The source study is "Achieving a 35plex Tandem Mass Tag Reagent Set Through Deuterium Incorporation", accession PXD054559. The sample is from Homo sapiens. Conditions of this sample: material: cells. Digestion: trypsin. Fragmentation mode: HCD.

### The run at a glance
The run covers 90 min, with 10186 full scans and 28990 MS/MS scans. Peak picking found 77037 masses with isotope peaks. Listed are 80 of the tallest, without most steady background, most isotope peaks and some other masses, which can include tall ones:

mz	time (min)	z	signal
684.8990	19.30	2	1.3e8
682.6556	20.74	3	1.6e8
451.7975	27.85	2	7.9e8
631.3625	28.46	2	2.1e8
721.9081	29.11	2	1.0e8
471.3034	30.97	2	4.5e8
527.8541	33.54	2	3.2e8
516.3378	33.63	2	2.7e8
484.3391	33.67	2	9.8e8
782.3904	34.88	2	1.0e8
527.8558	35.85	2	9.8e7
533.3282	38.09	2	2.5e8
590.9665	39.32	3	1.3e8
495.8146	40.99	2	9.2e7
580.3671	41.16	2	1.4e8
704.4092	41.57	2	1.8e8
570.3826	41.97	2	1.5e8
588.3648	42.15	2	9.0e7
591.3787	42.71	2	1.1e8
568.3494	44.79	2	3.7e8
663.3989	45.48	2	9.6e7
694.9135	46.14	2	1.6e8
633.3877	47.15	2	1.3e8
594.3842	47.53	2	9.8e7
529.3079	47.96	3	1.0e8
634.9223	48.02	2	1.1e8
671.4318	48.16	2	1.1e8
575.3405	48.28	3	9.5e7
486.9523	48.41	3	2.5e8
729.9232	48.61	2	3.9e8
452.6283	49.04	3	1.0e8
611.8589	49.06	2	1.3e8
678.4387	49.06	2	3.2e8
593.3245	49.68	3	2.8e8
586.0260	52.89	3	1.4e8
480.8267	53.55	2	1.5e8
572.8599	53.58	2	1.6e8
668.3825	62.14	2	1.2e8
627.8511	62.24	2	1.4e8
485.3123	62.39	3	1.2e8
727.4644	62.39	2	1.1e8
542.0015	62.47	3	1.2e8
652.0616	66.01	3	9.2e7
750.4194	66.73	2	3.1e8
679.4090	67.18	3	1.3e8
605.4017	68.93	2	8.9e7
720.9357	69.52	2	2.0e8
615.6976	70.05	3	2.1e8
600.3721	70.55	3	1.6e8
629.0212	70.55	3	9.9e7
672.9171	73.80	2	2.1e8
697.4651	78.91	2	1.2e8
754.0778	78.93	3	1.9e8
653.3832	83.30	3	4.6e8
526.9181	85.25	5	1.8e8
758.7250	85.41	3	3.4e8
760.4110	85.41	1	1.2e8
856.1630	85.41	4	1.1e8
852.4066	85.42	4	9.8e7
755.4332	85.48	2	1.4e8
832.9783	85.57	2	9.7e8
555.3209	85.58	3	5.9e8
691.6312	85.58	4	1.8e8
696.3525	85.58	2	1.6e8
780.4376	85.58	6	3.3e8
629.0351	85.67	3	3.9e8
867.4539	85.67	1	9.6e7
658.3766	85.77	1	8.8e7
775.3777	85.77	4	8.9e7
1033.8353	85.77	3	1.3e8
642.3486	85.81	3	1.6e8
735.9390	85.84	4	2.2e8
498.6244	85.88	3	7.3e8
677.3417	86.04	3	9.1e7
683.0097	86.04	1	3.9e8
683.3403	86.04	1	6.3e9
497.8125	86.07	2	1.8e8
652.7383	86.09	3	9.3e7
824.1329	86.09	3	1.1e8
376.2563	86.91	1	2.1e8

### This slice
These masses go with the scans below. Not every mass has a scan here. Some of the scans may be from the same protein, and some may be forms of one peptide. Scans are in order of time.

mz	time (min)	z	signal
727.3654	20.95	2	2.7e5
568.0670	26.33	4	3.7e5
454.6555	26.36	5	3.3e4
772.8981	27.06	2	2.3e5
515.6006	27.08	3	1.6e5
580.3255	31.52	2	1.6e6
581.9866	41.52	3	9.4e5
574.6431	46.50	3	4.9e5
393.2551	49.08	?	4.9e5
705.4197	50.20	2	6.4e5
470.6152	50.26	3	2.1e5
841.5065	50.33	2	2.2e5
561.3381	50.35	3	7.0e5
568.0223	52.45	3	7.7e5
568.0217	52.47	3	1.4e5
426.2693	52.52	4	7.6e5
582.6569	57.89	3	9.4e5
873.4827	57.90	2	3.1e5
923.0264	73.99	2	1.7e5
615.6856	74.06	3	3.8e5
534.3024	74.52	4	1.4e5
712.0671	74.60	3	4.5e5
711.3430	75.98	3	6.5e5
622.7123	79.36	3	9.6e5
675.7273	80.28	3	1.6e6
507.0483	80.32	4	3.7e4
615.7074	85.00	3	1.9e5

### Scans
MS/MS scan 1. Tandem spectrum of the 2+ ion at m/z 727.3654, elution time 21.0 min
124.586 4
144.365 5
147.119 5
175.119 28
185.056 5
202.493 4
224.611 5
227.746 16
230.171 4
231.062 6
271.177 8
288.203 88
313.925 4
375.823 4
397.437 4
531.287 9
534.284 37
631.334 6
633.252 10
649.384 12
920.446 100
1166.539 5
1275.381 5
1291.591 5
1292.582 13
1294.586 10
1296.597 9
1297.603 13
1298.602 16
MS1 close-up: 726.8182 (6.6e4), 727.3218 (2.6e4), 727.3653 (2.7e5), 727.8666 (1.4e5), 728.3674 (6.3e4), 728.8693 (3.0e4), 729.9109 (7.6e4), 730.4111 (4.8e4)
Peptide: [TMTpro]-NDPYEQDIR [99%]
Source protein: Msx2-interacting protein (SPEN, Q96T58)
Peak annotations: 175.119 -> y1; 271.177 -> y2-17; 288.203 -> y2; 531.287 -> y4; 534.284 -> b2; 631.334 -> b3; 633.252 -> int(PYEQD); 920.446 -> y7; 1166.539 -> b7

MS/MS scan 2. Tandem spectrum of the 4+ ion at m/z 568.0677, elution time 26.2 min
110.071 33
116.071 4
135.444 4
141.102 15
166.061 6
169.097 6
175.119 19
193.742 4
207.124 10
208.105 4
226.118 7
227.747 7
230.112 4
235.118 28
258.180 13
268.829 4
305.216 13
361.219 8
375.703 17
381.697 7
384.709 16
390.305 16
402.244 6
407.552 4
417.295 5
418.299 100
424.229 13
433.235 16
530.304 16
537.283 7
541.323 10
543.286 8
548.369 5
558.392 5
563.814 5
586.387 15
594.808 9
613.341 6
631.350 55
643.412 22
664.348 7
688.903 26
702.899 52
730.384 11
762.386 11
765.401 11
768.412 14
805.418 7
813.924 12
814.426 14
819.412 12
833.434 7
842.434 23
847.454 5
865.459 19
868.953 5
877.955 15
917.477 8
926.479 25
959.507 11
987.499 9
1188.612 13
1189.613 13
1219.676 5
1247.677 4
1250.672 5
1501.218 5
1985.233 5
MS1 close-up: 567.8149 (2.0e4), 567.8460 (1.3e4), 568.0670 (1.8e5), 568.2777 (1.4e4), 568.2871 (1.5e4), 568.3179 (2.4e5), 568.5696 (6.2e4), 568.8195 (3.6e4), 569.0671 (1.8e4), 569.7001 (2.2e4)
Peptide: [TMTpro]-LPAGPANRPPEPHTQVQR [99%]
Source protein: Msx2-interacting protein (SPEN, Q96T58)
Peak annotations: 110.071 -> H immonium; 141.102 -> int(PA-28); 169.097 -> int(PA); 175.119 -> y1; 207.124 -> int(PH-28); 226.118 -> int(PAG); 230.112 -> int(TQ); 235.118 -> int(PH); 305.216 -> whole tag; 375.703 -> y6-18^2; 384.709 -> y6^2; 390.305 -> a1; 402.244 -> y3; 418.299 -> b1; 424.229 -> y7-18^2; 433.235 -> y7^2; 530.304 -> y4; 537.283 -> y9-18^2; 541.323 -> b8^2; 558.392 -> a3; 563.814 -> p-17^4; 586.387 -> b3; 594.808 -> y10^2; 613.341 -> y5-18; 631.350 -> y5; 643.412 -> b4; 664.348 -> y11-17^2; 702.899 -> b11^2; 765.401 -> y13^2; 768.412 -> y6; 805.418 -> y14-17^2; 813.924 -> y14^2; 814.426 -> y14^2 13C; 833.434 -> y15-18^2; 842.434 -> y15^2; 847.454 -> y7-18; 865.459 -> y7; 868.953 -> y16-18^2; 877.955 -> y16^2; 917.477 -> y17-18^2; 926.479 -> y17^2; 1188.612 -> y10; 1189.613 -> y10 13C

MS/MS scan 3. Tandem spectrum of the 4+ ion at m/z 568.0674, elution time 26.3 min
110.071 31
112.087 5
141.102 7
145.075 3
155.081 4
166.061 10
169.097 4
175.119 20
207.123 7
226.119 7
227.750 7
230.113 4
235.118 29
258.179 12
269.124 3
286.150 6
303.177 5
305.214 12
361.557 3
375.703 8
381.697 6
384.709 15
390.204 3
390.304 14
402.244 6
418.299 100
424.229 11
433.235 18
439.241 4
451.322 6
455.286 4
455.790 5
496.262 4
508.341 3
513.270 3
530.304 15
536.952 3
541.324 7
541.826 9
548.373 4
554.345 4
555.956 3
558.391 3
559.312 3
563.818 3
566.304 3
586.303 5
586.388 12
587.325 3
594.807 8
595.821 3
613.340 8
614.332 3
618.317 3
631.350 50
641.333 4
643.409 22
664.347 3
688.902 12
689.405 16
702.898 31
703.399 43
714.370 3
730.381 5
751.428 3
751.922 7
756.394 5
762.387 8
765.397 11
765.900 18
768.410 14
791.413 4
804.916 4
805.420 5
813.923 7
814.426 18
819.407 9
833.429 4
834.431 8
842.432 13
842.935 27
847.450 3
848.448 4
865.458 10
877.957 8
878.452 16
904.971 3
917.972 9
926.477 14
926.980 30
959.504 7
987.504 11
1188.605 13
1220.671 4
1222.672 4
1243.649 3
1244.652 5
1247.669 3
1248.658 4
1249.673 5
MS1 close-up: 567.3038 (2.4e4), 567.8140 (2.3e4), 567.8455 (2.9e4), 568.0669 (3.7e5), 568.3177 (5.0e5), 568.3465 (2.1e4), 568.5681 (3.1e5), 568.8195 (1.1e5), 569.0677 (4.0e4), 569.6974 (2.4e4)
The same precursor as scan 2 and at about the same time. The peaks in common include scan 2's y7^2, y10, y10^2, y13^2, y14^2, y15^2, y16^2 and y17^2.
Peptide: [TMTpro]-LPAGPANRPPEPHTQVQR [99%]
Source protein: Msx2-interacting protein (SPEN, Q96T58)
Peak annotations: 110.071 -> H immonium; 112.087 -> R-17 immonium; 141.102 -> int(PA-28); 155.081 -> int(GP); 169.097 -> int(PA); 175.119 -> y1; 207.123 -> int(PH-28); 226.119 -> int(PAG); 230.113 -> int(TQ); 235.118 -> int(PH); 286.150 -> y2-17; 303.177 -> y2; 305.214 -> whole tag; 375.703 -> y6-18^2; 384.709 -> y6^2; 390.304 -> a1; 402.244 -> y3; 418.299 -> b1; 424.229 -> y7-18^2; 433.235 -> y7^2; 439.241 -> int(PANR); 513.270 -> y4-17; 530.304 -> y4; 541.324 -> b8^2; 541.826 -> b8^2 13C; 558.391 -> a3; 563.818 -> p-17^4; 586.303 -> y10-17^2; 586.388 -> b3; 594.807 -> y10^2; 613.340 -> y5-18; 614.332 -> y5-17; 631.350 -> y5; 643.409 -> b4; 664.347 -> y11-17^2; 702.898 -> b11^2; 703.399 -> b11^2 13C; 751.428 -> b12^2; 756.394 -> y13-18^2; 765.397 -> y13^2; 765.900 -> y13^2 13C; 768.410 -> y6; 804.916 -> y14-18^2; 805.420 -> y14-17^2; 813.923 -> y14^2; 833.429 -> y15-18^2; 842.432 -> y15^2; 847.450 -> y7-18; 848.448 -> y7-17; 865.458 -> y7; 877.957 -> y16^2; 878.452 -> y16^2 13C; 917.972 -> y17-17^2; 926.477 -> y17^2; 926.980 -> y17^2 13C; 1188.605 -> y10

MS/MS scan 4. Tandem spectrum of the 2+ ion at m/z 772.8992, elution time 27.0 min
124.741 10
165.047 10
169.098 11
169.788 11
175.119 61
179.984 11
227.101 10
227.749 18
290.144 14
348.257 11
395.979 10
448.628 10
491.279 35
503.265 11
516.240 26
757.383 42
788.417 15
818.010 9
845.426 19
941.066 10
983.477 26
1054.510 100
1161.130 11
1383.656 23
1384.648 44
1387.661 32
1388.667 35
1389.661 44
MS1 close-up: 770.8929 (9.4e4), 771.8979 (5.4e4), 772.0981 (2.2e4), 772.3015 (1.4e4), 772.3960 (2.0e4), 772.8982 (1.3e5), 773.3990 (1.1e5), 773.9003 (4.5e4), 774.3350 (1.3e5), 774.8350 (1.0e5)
Peptide: [TMTpro]-ADAPEGLAPEDR [99%]
Source protein: Msx2-interacting protein (SPEN, Q96T58)
Peak annotations: 169.098 -> int(AP); 175.119 -> y1; 227.101 -> int(PE); 290.144 -> y2; 348.257 -> a1; 491.279 -> b2; 516.240 -> y4; 757.383 -> y7; 788.417 -> b5; 845.426 -> b6; 983.477 -> y9; 1054.510 -> y10

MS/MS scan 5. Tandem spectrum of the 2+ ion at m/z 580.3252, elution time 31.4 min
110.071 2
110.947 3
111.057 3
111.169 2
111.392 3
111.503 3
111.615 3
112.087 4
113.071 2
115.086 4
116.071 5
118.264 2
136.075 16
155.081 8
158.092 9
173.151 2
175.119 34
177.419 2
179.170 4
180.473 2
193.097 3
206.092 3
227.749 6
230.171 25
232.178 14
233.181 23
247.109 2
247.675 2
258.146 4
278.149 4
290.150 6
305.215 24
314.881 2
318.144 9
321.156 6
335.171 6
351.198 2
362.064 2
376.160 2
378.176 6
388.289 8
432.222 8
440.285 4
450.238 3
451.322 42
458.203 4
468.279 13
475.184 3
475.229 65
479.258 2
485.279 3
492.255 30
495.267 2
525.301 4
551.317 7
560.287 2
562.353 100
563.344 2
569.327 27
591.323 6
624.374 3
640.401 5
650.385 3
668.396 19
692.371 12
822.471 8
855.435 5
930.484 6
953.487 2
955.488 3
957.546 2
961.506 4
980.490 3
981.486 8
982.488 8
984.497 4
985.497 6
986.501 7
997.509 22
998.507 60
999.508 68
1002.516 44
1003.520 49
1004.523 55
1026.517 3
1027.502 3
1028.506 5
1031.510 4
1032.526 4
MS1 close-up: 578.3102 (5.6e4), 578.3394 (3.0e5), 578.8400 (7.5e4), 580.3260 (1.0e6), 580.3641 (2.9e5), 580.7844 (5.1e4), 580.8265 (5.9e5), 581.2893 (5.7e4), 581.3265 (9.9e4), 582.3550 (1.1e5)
Peptide: [TMTpro]-YTVPGYR [95%]
Source protein: Guanine nucleotide-binding protein-like 3 (GNL3, Q9BVP2)
Peak annotations: 112.087 -> R-17 immonium; 136.075 -> Y immonium; 158.092 -> y1-17; 175.119 -> y1; 305.215 -> whole tag; 318.144 -> int(PGY); 321.156 -> y2-17; 378.176 -> y3-17; 440.285 -> a1; 468.279 -> b1; 475.229 -> y4-17; 492.255 -> y4; 551.317 -> b2-18; 569.327 -> b2; 591.323 -> y5; 640.401 -> a3; 650.385 -> b3-18; 668.396 -> b3; 692.371 -> y6; 822.471 -> b5

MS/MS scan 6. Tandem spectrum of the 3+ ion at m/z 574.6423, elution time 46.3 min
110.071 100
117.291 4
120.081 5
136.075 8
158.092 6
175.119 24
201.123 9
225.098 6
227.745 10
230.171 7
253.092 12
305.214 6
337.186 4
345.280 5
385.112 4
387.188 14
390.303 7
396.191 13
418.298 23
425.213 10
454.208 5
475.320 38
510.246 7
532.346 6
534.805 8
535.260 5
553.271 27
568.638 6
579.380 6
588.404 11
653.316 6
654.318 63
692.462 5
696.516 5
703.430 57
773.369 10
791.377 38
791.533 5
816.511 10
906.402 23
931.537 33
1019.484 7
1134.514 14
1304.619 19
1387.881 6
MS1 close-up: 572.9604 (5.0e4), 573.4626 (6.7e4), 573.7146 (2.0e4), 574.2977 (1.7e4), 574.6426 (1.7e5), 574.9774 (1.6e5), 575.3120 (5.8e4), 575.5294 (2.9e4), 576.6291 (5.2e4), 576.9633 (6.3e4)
Peptide: [TMTpro]-IGIDIDHTQSYR [99%]
Source protein: Msx2-interacting protein (SPEN, Q96T58)
Peak annotations: 110.071 -> H immonium; 136.075 -> Y immonium; 158.092 -> y1-17; 175.119 -> y1; 225.098 -> int(DH-28); 253.092 -> int(DH); 305.214 -> whole tag; 387.188 -> y6-18^2; 390.303 -> a1; 396.191 -> y6^2; 418.298 -> b1; 425.213 -> y3; 475.320 -> b2; 510.246 -> y8^2; 534.805 -> b7^2; 535.260 -> y4-18; 553.271 -> y4; 568.638 -> p-18^3; 588.404 -> b3; 654.318 -> y5; 703.430 -> b4; 773.369 -> y6-18; 791.377 -> y6; 816.511 -> b5; 906.402 -> y7; 931.537 -> b6; 1019.484 -> y8; 1134.514 -> y9; 1304.619 -> y11

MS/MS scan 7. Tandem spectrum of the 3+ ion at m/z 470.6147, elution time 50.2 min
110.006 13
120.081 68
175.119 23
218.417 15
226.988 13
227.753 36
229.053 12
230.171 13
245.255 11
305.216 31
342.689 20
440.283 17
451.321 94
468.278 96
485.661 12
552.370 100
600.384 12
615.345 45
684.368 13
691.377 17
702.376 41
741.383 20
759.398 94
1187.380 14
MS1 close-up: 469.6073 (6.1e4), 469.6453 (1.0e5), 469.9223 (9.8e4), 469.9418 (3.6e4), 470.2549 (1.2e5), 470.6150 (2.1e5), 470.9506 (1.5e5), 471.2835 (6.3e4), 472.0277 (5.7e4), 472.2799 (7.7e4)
Peptide: [TMTpro]-YFSGVTK[TMTpro] [99%]
Source protein: tRNA (guanine(10)-N(2))-methyltransferase TRMT11 (TRMT11, Q7Z4G4)
Peak annotations: 120.081 -> F immonium; 305.216 -> whole tag; 440.283 -> a1; 451.321 -> y1; 468.278 -> b1; 552.370 -> y2; 615.345 -> b2; 684.368 -> b3-18; 702.376 -> b3; 741.383 -> b4-18; 759.398 -> b4

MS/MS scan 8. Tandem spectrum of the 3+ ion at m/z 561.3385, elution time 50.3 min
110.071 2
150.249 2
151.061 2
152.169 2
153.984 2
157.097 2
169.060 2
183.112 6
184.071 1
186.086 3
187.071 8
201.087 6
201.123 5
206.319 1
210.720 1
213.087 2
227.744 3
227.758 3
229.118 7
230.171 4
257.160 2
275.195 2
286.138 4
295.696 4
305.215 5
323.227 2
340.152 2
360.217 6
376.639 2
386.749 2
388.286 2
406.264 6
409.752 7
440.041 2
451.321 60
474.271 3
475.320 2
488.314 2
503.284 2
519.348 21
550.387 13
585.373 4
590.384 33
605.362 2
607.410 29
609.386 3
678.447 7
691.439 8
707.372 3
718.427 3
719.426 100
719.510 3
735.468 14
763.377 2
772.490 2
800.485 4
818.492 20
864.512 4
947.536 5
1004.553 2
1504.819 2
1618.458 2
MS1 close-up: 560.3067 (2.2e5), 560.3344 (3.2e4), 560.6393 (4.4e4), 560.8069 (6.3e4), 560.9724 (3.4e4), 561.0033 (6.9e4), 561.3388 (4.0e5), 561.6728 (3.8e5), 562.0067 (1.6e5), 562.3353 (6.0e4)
Peptide: [TMTpro]-TIAEVEGAGVK[TMTpro] [99%]
Source protein: Arrestin domain-containing protein 1 (ARRDC1, Q8N5I2)
Peak annotations: 157.097 -> int(GV); 169.060 -> int(EG-18); 186.086 -> int(GAG); 187.071 -> int(EG); 201.087 -> int(AE); 201.123 -> int(EV-28); 229.118 -> int(EV); 286.138 -> int(VEG); 295.696 -> y3-17^2; 305.215 -> whole tag; 406.264 -> b1; 451.321 -> y1; 519.348 -> b2; 550.387 -> y2; 590.384 -> b3; 607.410 -> y3; 678.447 -> y4; 719.426 -> b4; 735.468 -> y5; 800.485 -> b5-18; 818.492 -> b5; 864.512 -> y6; 947.536 -> b6; 1004.553 -> b7

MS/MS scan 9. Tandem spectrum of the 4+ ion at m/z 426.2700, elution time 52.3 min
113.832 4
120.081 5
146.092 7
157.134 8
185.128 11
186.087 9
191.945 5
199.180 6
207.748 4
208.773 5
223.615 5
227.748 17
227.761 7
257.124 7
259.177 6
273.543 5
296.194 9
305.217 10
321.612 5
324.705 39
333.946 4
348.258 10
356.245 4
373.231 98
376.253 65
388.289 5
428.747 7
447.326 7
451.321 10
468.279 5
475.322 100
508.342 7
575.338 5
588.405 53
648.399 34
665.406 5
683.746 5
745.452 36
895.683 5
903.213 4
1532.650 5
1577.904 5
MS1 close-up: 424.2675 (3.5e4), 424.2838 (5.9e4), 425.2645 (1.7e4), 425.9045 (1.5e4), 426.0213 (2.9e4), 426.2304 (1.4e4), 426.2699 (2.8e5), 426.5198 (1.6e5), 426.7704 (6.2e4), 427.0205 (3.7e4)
Peptide: [TMTpro]-AVLIAGQPGT[Dehydrated]GK[TMTpro] [90%]
Source protein: RuvB-like 2 (RUVBL2, Q9Y230)
Peak annotations: 157.134 -> int(IA-28); 185.128 -> int(IA); 186.087 -> int(GQ); 257.124 -> int(AGQ); 296.194 -> y3^2; 305.217 -> whole tag; 324.705 -> y4^2; 348.258 -> a1; 373.231 -> y5^2; 376.253 -> b1; 428.747 -> y6-17^2; 447.326 -> a2; 451.321 -> y1; 475.322 -> b2; 508.342 -> y2; 588.405 -> b3; 648.399 -> y4; 745.452 -> y5

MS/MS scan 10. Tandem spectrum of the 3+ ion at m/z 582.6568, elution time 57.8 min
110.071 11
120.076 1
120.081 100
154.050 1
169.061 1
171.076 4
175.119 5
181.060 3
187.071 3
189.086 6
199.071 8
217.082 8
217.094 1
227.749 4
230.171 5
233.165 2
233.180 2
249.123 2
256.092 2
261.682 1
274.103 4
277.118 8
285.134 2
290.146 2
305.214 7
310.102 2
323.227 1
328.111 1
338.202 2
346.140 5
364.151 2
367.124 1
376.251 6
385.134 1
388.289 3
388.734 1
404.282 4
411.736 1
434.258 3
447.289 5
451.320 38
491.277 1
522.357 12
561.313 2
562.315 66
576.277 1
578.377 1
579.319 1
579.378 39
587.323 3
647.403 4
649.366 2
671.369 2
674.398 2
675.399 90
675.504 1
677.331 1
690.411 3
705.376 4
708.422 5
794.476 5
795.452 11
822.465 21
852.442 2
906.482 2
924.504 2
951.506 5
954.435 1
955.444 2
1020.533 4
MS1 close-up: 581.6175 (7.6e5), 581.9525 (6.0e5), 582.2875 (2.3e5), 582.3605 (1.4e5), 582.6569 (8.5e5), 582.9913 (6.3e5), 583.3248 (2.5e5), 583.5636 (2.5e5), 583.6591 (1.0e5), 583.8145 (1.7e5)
Peptide: [TMTpro]-AADLFESEGAK[TMTpro] [99%]
Source protein: Glutamyl-tRNA(Gln) amidotransferase subunit A, mitochondrial (QRSL1, Q9H0R6)
Peak annotations: 120.081 -> F immonium; 187.071 -> int(AD); 189.086 -> int(ES-28); 199.071 -> int(ES-18); 217.082 -> int(ES); 249.123 -> int(FE-28); 256.092 -> int(SEG-18); 261.682 -> y2^2; 274.103 -> int(SEG); 277.118 -> int(FE); 305.214 -> whole tag; 346.140 -> int(FES-18); 364.151 -> int(FES); 376.251 -> b1; 447.289 -> b2; 451.320 -> y1; 522.357 -> y2; 562.315 -> b3; 579.378 -> y3; 647.403 -> a4; 675.399 -> b4; 690.411 -> y4-18; 708.422 -> y4; 794.476 -> a5; 795.452 -> y5; 822.465 -> b5; 906.482 -> y6-18; 924.504 -> y6; 951.506 -> b6; 1020.533 -> b7-18

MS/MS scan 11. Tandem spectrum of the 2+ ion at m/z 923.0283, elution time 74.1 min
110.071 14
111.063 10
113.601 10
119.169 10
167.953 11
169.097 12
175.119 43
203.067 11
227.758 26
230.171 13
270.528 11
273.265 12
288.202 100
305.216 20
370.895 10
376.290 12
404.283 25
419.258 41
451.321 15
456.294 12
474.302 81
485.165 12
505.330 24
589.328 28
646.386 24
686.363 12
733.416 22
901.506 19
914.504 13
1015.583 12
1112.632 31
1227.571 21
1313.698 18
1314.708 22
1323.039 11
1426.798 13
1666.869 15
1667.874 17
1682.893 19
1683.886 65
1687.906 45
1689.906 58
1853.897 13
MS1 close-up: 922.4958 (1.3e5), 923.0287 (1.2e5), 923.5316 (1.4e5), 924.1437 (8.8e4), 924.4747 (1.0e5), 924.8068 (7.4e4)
Peptide: [TMTpro]-NLNSPALLEDSVIR [99%]
Source protein: GPI ethanolamine phosphate transferase 2, catalytic subunit (PIGG, Q5H8A4)
Peak annotations: 169.097 -> int(PA); 175.119 -> y1; 203.067 -> int(DS); 288.202 -> y2; 305.216 -> whole tag; 419.258 -> b1; 456.294 -> y4-18; 474.302 -> y4; 589.328 -> y5; 646.386 -> b3; 733.416 -> b4; 901.506 -> b6; 914.504 -> p-17^2; 1015.583 -> y9; 1112.632 -> y10; 1313.698 -> y12; 1314.708 -> y12 13C; 1426.798 -> y13

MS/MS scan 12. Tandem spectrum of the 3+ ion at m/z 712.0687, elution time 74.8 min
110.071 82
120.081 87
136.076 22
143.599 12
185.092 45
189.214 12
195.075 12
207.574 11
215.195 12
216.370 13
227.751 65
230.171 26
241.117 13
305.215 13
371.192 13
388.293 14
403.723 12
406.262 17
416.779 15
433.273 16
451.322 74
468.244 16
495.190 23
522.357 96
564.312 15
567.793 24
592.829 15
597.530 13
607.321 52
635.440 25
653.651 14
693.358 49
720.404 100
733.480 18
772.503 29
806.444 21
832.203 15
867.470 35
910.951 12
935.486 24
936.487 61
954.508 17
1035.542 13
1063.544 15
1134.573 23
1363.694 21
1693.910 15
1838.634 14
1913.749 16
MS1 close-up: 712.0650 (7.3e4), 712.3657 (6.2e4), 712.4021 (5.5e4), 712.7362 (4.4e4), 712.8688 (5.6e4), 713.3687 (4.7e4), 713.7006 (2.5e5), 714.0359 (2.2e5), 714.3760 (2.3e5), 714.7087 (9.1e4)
Peptide: [TMTpro]-QMELEQAVEHIAK[TMTpro] [99%]
Source protein: Msx2-interacting protein (SPEN, Q96T58)
Peak annotations: 110.071 -> H immonium; 305.215 -> whole tag; 371.192 -> int(LEQ); 433.273 -> b1; 451.322 -> y1; 522.357 -> y2; 564.312 -> b2; 635.440 -> y3; 693.358 -> b3; 772.503 -> y4; 806.444 -> b4; 935.486 -> b5; 1063.544 -> b6; 1134.573 -> b7

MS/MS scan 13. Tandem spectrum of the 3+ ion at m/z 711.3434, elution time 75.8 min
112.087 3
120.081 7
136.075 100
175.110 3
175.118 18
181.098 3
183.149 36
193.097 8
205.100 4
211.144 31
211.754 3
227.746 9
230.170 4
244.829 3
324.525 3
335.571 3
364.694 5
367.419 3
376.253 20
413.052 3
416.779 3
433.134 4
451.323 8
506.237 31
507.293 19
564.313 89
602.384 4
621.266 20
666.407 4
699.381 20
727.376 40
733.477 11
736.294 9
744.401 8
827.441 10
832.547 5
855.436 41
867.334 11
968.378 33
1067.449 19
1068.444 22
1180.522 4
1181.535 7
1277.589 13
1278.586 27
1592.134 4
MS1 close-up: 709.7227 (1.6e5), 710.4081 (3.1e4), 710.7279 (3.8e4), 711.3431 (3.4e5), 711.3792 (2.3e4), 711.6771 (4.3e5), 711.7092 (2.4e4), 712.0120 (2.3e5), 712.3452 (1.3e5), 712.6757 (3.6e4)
Peptide: [TMTpro]-AMGYQPLVTMDDAMER [99%]
Source protein: Sterol-4-alpha-carboxylate 3-dehydrogenase, decarboxylating (NSDHL, Q15738)
Peak annotations: 112.087 -> R-17 immonium; 136.075 -> Y immonium; 175.118 -> y1; 183.149 -> int(PL-28); 211.144 -> int(PL); 376.253 -> b1; 506.237 -> y4; 507.293 -> b2; 564.313 -> b3; 621.266 -> y5; 699.381 -> a4; 727.376 -> b4; 736.294 -> y6; 827.441 -> a5; 855.436 -> b5; 867.334 -> y7; 968.378 -> y8; 1067.449 -> y9; 1068.444 -> y9 13C; 1180.522 -> y10; 1277.589 -> y11

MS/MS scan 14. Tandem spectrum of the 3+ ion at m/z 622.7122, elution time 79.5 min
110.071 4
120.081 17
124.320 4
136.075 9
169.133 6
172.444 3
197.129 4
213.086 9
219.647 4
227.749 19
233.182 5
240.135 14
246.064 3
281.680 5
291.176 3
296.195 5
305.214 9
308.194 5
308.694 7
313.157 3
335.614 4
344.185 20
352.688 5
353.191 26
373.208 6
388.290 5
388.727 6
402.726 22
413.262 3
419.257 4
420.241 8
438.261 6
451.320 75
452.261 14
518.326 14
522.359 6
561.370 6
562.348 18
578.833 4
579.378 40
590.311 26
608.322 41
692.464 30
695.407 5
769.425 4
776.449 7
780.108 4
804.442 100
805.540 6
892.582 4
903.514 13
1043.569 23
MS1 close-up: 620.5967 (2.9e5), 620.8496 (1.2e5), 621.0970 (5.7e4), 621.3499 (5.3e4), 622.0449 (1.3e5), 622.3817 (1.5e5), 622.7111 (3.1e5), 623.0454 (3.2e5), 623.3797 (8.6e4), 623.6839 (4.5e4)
Peptide: [TMTpro]-DTSPVVASLLQK[TMTpro] [99%]
Source protein: Arrestin domain-containing protein 1 (ARRDC1, Q8N5I2)
Peak annotations: 169.133 -> int(PV-28); 197.129 -> int(PV); 281.680 -> y2-17^2; 296.195 -> int(PVV); 305.214 -> whole tag; 420.241 -> b1; 451.320 -> y1; 561.370 -> y2-18; 562.348 -> y2-17; 579.378 -> y2; 590.311 -> b3-18; 608.322 -> b3; 692.464 -> y3; 776.449 -> a5; 804.442 -> b5; 805.540 -> y4; 892.582 -> y5; 903.514 -> b6; 1043.569 -> b8-18

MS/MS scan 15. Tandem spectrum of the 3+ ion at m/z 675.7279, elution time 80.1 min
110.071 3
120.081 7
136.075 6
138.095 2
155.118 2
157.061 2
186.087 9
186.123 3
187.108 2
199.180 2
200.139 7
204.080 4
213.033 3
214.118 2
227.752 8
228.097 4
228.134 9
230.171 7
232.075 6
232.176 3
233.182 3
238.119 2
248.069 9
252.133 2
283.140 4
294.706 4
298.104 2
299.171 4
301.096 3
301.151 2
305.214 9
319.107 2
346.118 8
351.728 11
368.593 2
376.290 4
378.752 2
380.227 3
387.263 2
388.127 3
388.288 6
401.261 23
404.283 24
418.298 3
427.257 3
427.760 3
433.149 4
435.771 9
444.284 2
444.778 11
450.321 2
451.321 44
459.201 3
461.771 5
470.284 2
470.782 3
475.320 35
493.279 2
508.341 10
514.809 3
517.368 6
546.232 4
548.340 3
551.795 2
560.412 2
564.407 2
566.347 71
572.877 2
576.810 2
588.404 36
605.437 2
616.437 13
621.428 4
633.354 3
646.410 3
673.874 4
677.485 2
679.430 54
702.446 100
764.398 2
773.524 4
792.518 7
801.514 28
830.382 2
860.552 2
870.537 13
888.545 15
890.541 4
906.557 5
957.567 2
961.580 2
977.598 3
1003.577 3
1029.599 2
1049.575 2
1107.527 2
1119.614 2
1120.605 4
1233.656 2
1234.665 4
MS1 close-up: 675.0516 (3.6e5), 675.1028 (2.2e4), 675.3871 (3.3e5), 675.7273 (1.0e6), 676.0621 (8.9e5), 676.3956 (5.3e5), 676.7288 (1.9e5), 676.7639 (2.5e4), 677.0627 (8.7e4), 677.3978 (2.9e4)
Peptide: [TMTpro]-VALNVSC[Carbamidomethyl]ANLLDK[TMTpro] [99%]
Source protein: Copine-3 (CPNE3, O75131)
Peak annotations: 186.087 -> int(AN); 186.123 -> int(NV-28); 187.108 -> int(VS); 200.139 -> int(LN-28); 204.080 -> int(C[Carbamidomethyl]A-28); 214.118 -> int(NV); 228.134 -> int(LN); 232.075 -> int(C[Carbamidomethyl]A); 248.069 -> int(SC[Carbamidomethyl]); 283.140 -> int(NVS-18); 299.171 -> int(ALN); 301.096 -> int(SC[Carbamidomethyl]A-18); 301.151 -> int(NVS); 305.214 -> whole tag; 319.107 -> int(SC[Carbamidomethyl]A); 346.118 -> int(C[Carbamidomethyl]AN); 376.290 -> a1; 404.283 -> b1; 433.149 -> int(SC[Carbamidomethyl]AN); 444.778 -> y5-18^2; 451.321 -> y1; 459.201 -> int(C[Carbamidomethyl]ANL); 475.320 -> b2; 548.340 -> y2-18; 560.412 -> a3; 566.347 -> y2; 588.404 -> b3; 679.430 -> y3; 702.446 -> b4; 773.524 -> a5; 792.518 -> y4; 801.514 -> b5; 860.552 -> a6; 870.537 -> b6-18; 888.545 -> b6; 906.557 -> y5; 977.598 -> y6; 1119.614 -> b8; 1120.605 -> y7-17; 1233.656 -> b9

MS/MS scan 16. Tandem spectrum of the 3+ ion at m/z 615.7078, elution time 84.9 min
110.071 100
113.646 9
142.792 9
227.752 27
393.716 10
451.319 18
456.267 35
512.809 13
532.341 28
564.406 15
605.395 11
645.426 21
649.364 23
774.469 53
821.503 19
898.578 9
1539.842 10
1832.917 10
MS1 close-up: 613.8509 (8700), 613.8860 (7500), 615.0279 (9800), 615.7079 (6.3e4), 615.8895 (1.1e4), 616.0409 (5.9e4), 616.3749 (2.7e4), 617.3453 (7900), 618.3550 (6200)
Peptide: [TMTpro]-NILEHLEQLK[TMTpro] [99%]
Source protein: Isoform 2 of H(+)/Cl(-) exchange transporter 3 (CLCN3, P51790-2)
Peak annotations: 110.071 -> H immonium; 451.319 -> y1; 456.267 -> b5^2; 512.809 -> b6^2; 532.341 -> b2; 564.406 -> y2; 645.426 -> b3; 774.469 -> b4; 821.503 -> y4

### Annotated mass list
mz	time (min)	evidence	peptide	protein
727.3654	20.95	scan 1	[TMTpro]-NDPYEQDIR	SPEN
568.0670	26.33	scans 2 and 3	[TMTpro]-LPAGPANRPPEPHTQVQR	SPEN
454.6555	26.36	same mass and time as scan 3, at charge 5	[TMTpro]-LPAGPANRPPEPHTQVQR	SPEN
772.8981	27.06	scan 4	[TMTpro]-ADAPEGLAPEDR	SPEN
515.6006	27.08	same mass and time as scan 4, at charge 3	[TMTpro]-ADAPEGLAPEDR	SPEN
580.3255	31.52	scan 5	[TMTpro]-YTVPGYR	GNL3
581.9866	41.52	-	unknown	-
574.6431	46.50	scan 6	[TMTpro]-IGIDIDHTQSYR	SPEN
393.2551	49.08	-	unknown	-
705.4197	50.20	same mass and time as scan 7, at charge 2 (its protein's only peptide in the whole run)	[TMTpro]-YFSGVTK[TMTpro]	TRMT11 (rests on one peptide)
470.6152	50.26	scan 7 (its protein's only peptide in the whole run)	[TMTpro]-YFSGVTK[TMTpro]	TRMT11 (rests on one peptide)
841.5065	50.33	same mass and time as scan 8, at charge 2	[TMTpro]-TIAEVEGAGVK[TMTpro]	ARRDC1
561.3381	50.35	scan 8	[TMTpro]-TIAEVEGAGVK[TMTpro]	ARRDC1
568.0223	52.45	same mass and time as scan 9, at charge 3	[TMTpro]-AVLIAGQPGT[Dehydrated]GK[TMTpro]	RUVBL2
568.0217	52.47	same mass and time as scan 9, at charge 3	[TMTpro]-AVLIAGQPGT[Dehydrated]GK[TMTpro]	RUVBL2
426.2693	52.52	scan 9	[TMTpro]-AVLIAGQPGT[Dehydrated]GK[TMTpro]	RUVBL2
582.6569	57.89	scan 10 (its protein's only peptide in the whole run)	[TMTpro]-AADLFESEGAK[TMTpro]	QRSL1 (rests on one peptide)
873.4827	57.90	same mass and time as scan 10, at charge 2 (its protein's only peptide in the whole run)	[TMTpro]-AADLFESEGAK[TMTpro]	QRSL1 (rests on one peptide)
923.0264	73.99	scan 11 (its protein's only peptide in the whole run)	[TMTpro]-NLNSPALLEDSVIR	PIGG (rests on one peptide)
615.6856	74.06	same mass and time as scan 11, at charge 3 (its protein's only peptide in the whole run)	[TMTpro]-NLNSPALLEDSVIR	PIGG (rests on one peptide)
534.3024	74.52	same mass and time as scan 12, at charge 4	[TMTpro]-QMELEQAVEHIAK[TMTpro]	SPEN
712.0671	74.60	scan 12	[TMTpro]-QMELEQAVEHIAK[TMTpro]	SPEN
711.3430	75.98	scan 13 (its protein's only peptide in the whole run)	[TMTpro]-AMGYQPLVTMDDAMER	NSDHL (rests on one peptide)
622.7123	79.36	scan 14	[TMTpro]-DTSPVVASLLQK[TMTpro]	ARRDC1
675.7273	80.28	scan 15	[TMTpro]-VALNVSC[Carbamidomethyl]ANLLDK[TMTpro]	CPNE3
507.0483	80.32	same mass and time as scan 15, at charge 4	[TMTpro]-VALNVSC[Carbamidomethyl]ANLLDK[TMTpro]	CPNE3
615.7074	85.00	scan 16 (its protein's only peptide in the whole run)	[TMTpro]-NILEHLEQLK[TMTpro]	CLCN3 (rests on one peptide)

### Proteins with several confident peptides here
- Scans 1, 2, 3, 4, 6 and 12: 5 peptides of Msx2-interacting protein (SPEN, Q96T58). These scans cover residues 685-693, 1159-1170, 2168-2180, 2192-2203 and 3404-3421 of its 3664 residues.
- Scans 8 and 14: 2 peptides of Arrestin domain-containing protein 1 (ARRDC1, Q8N5I2). These scans cover residues 196-207 and 221-231 of its 433 residues.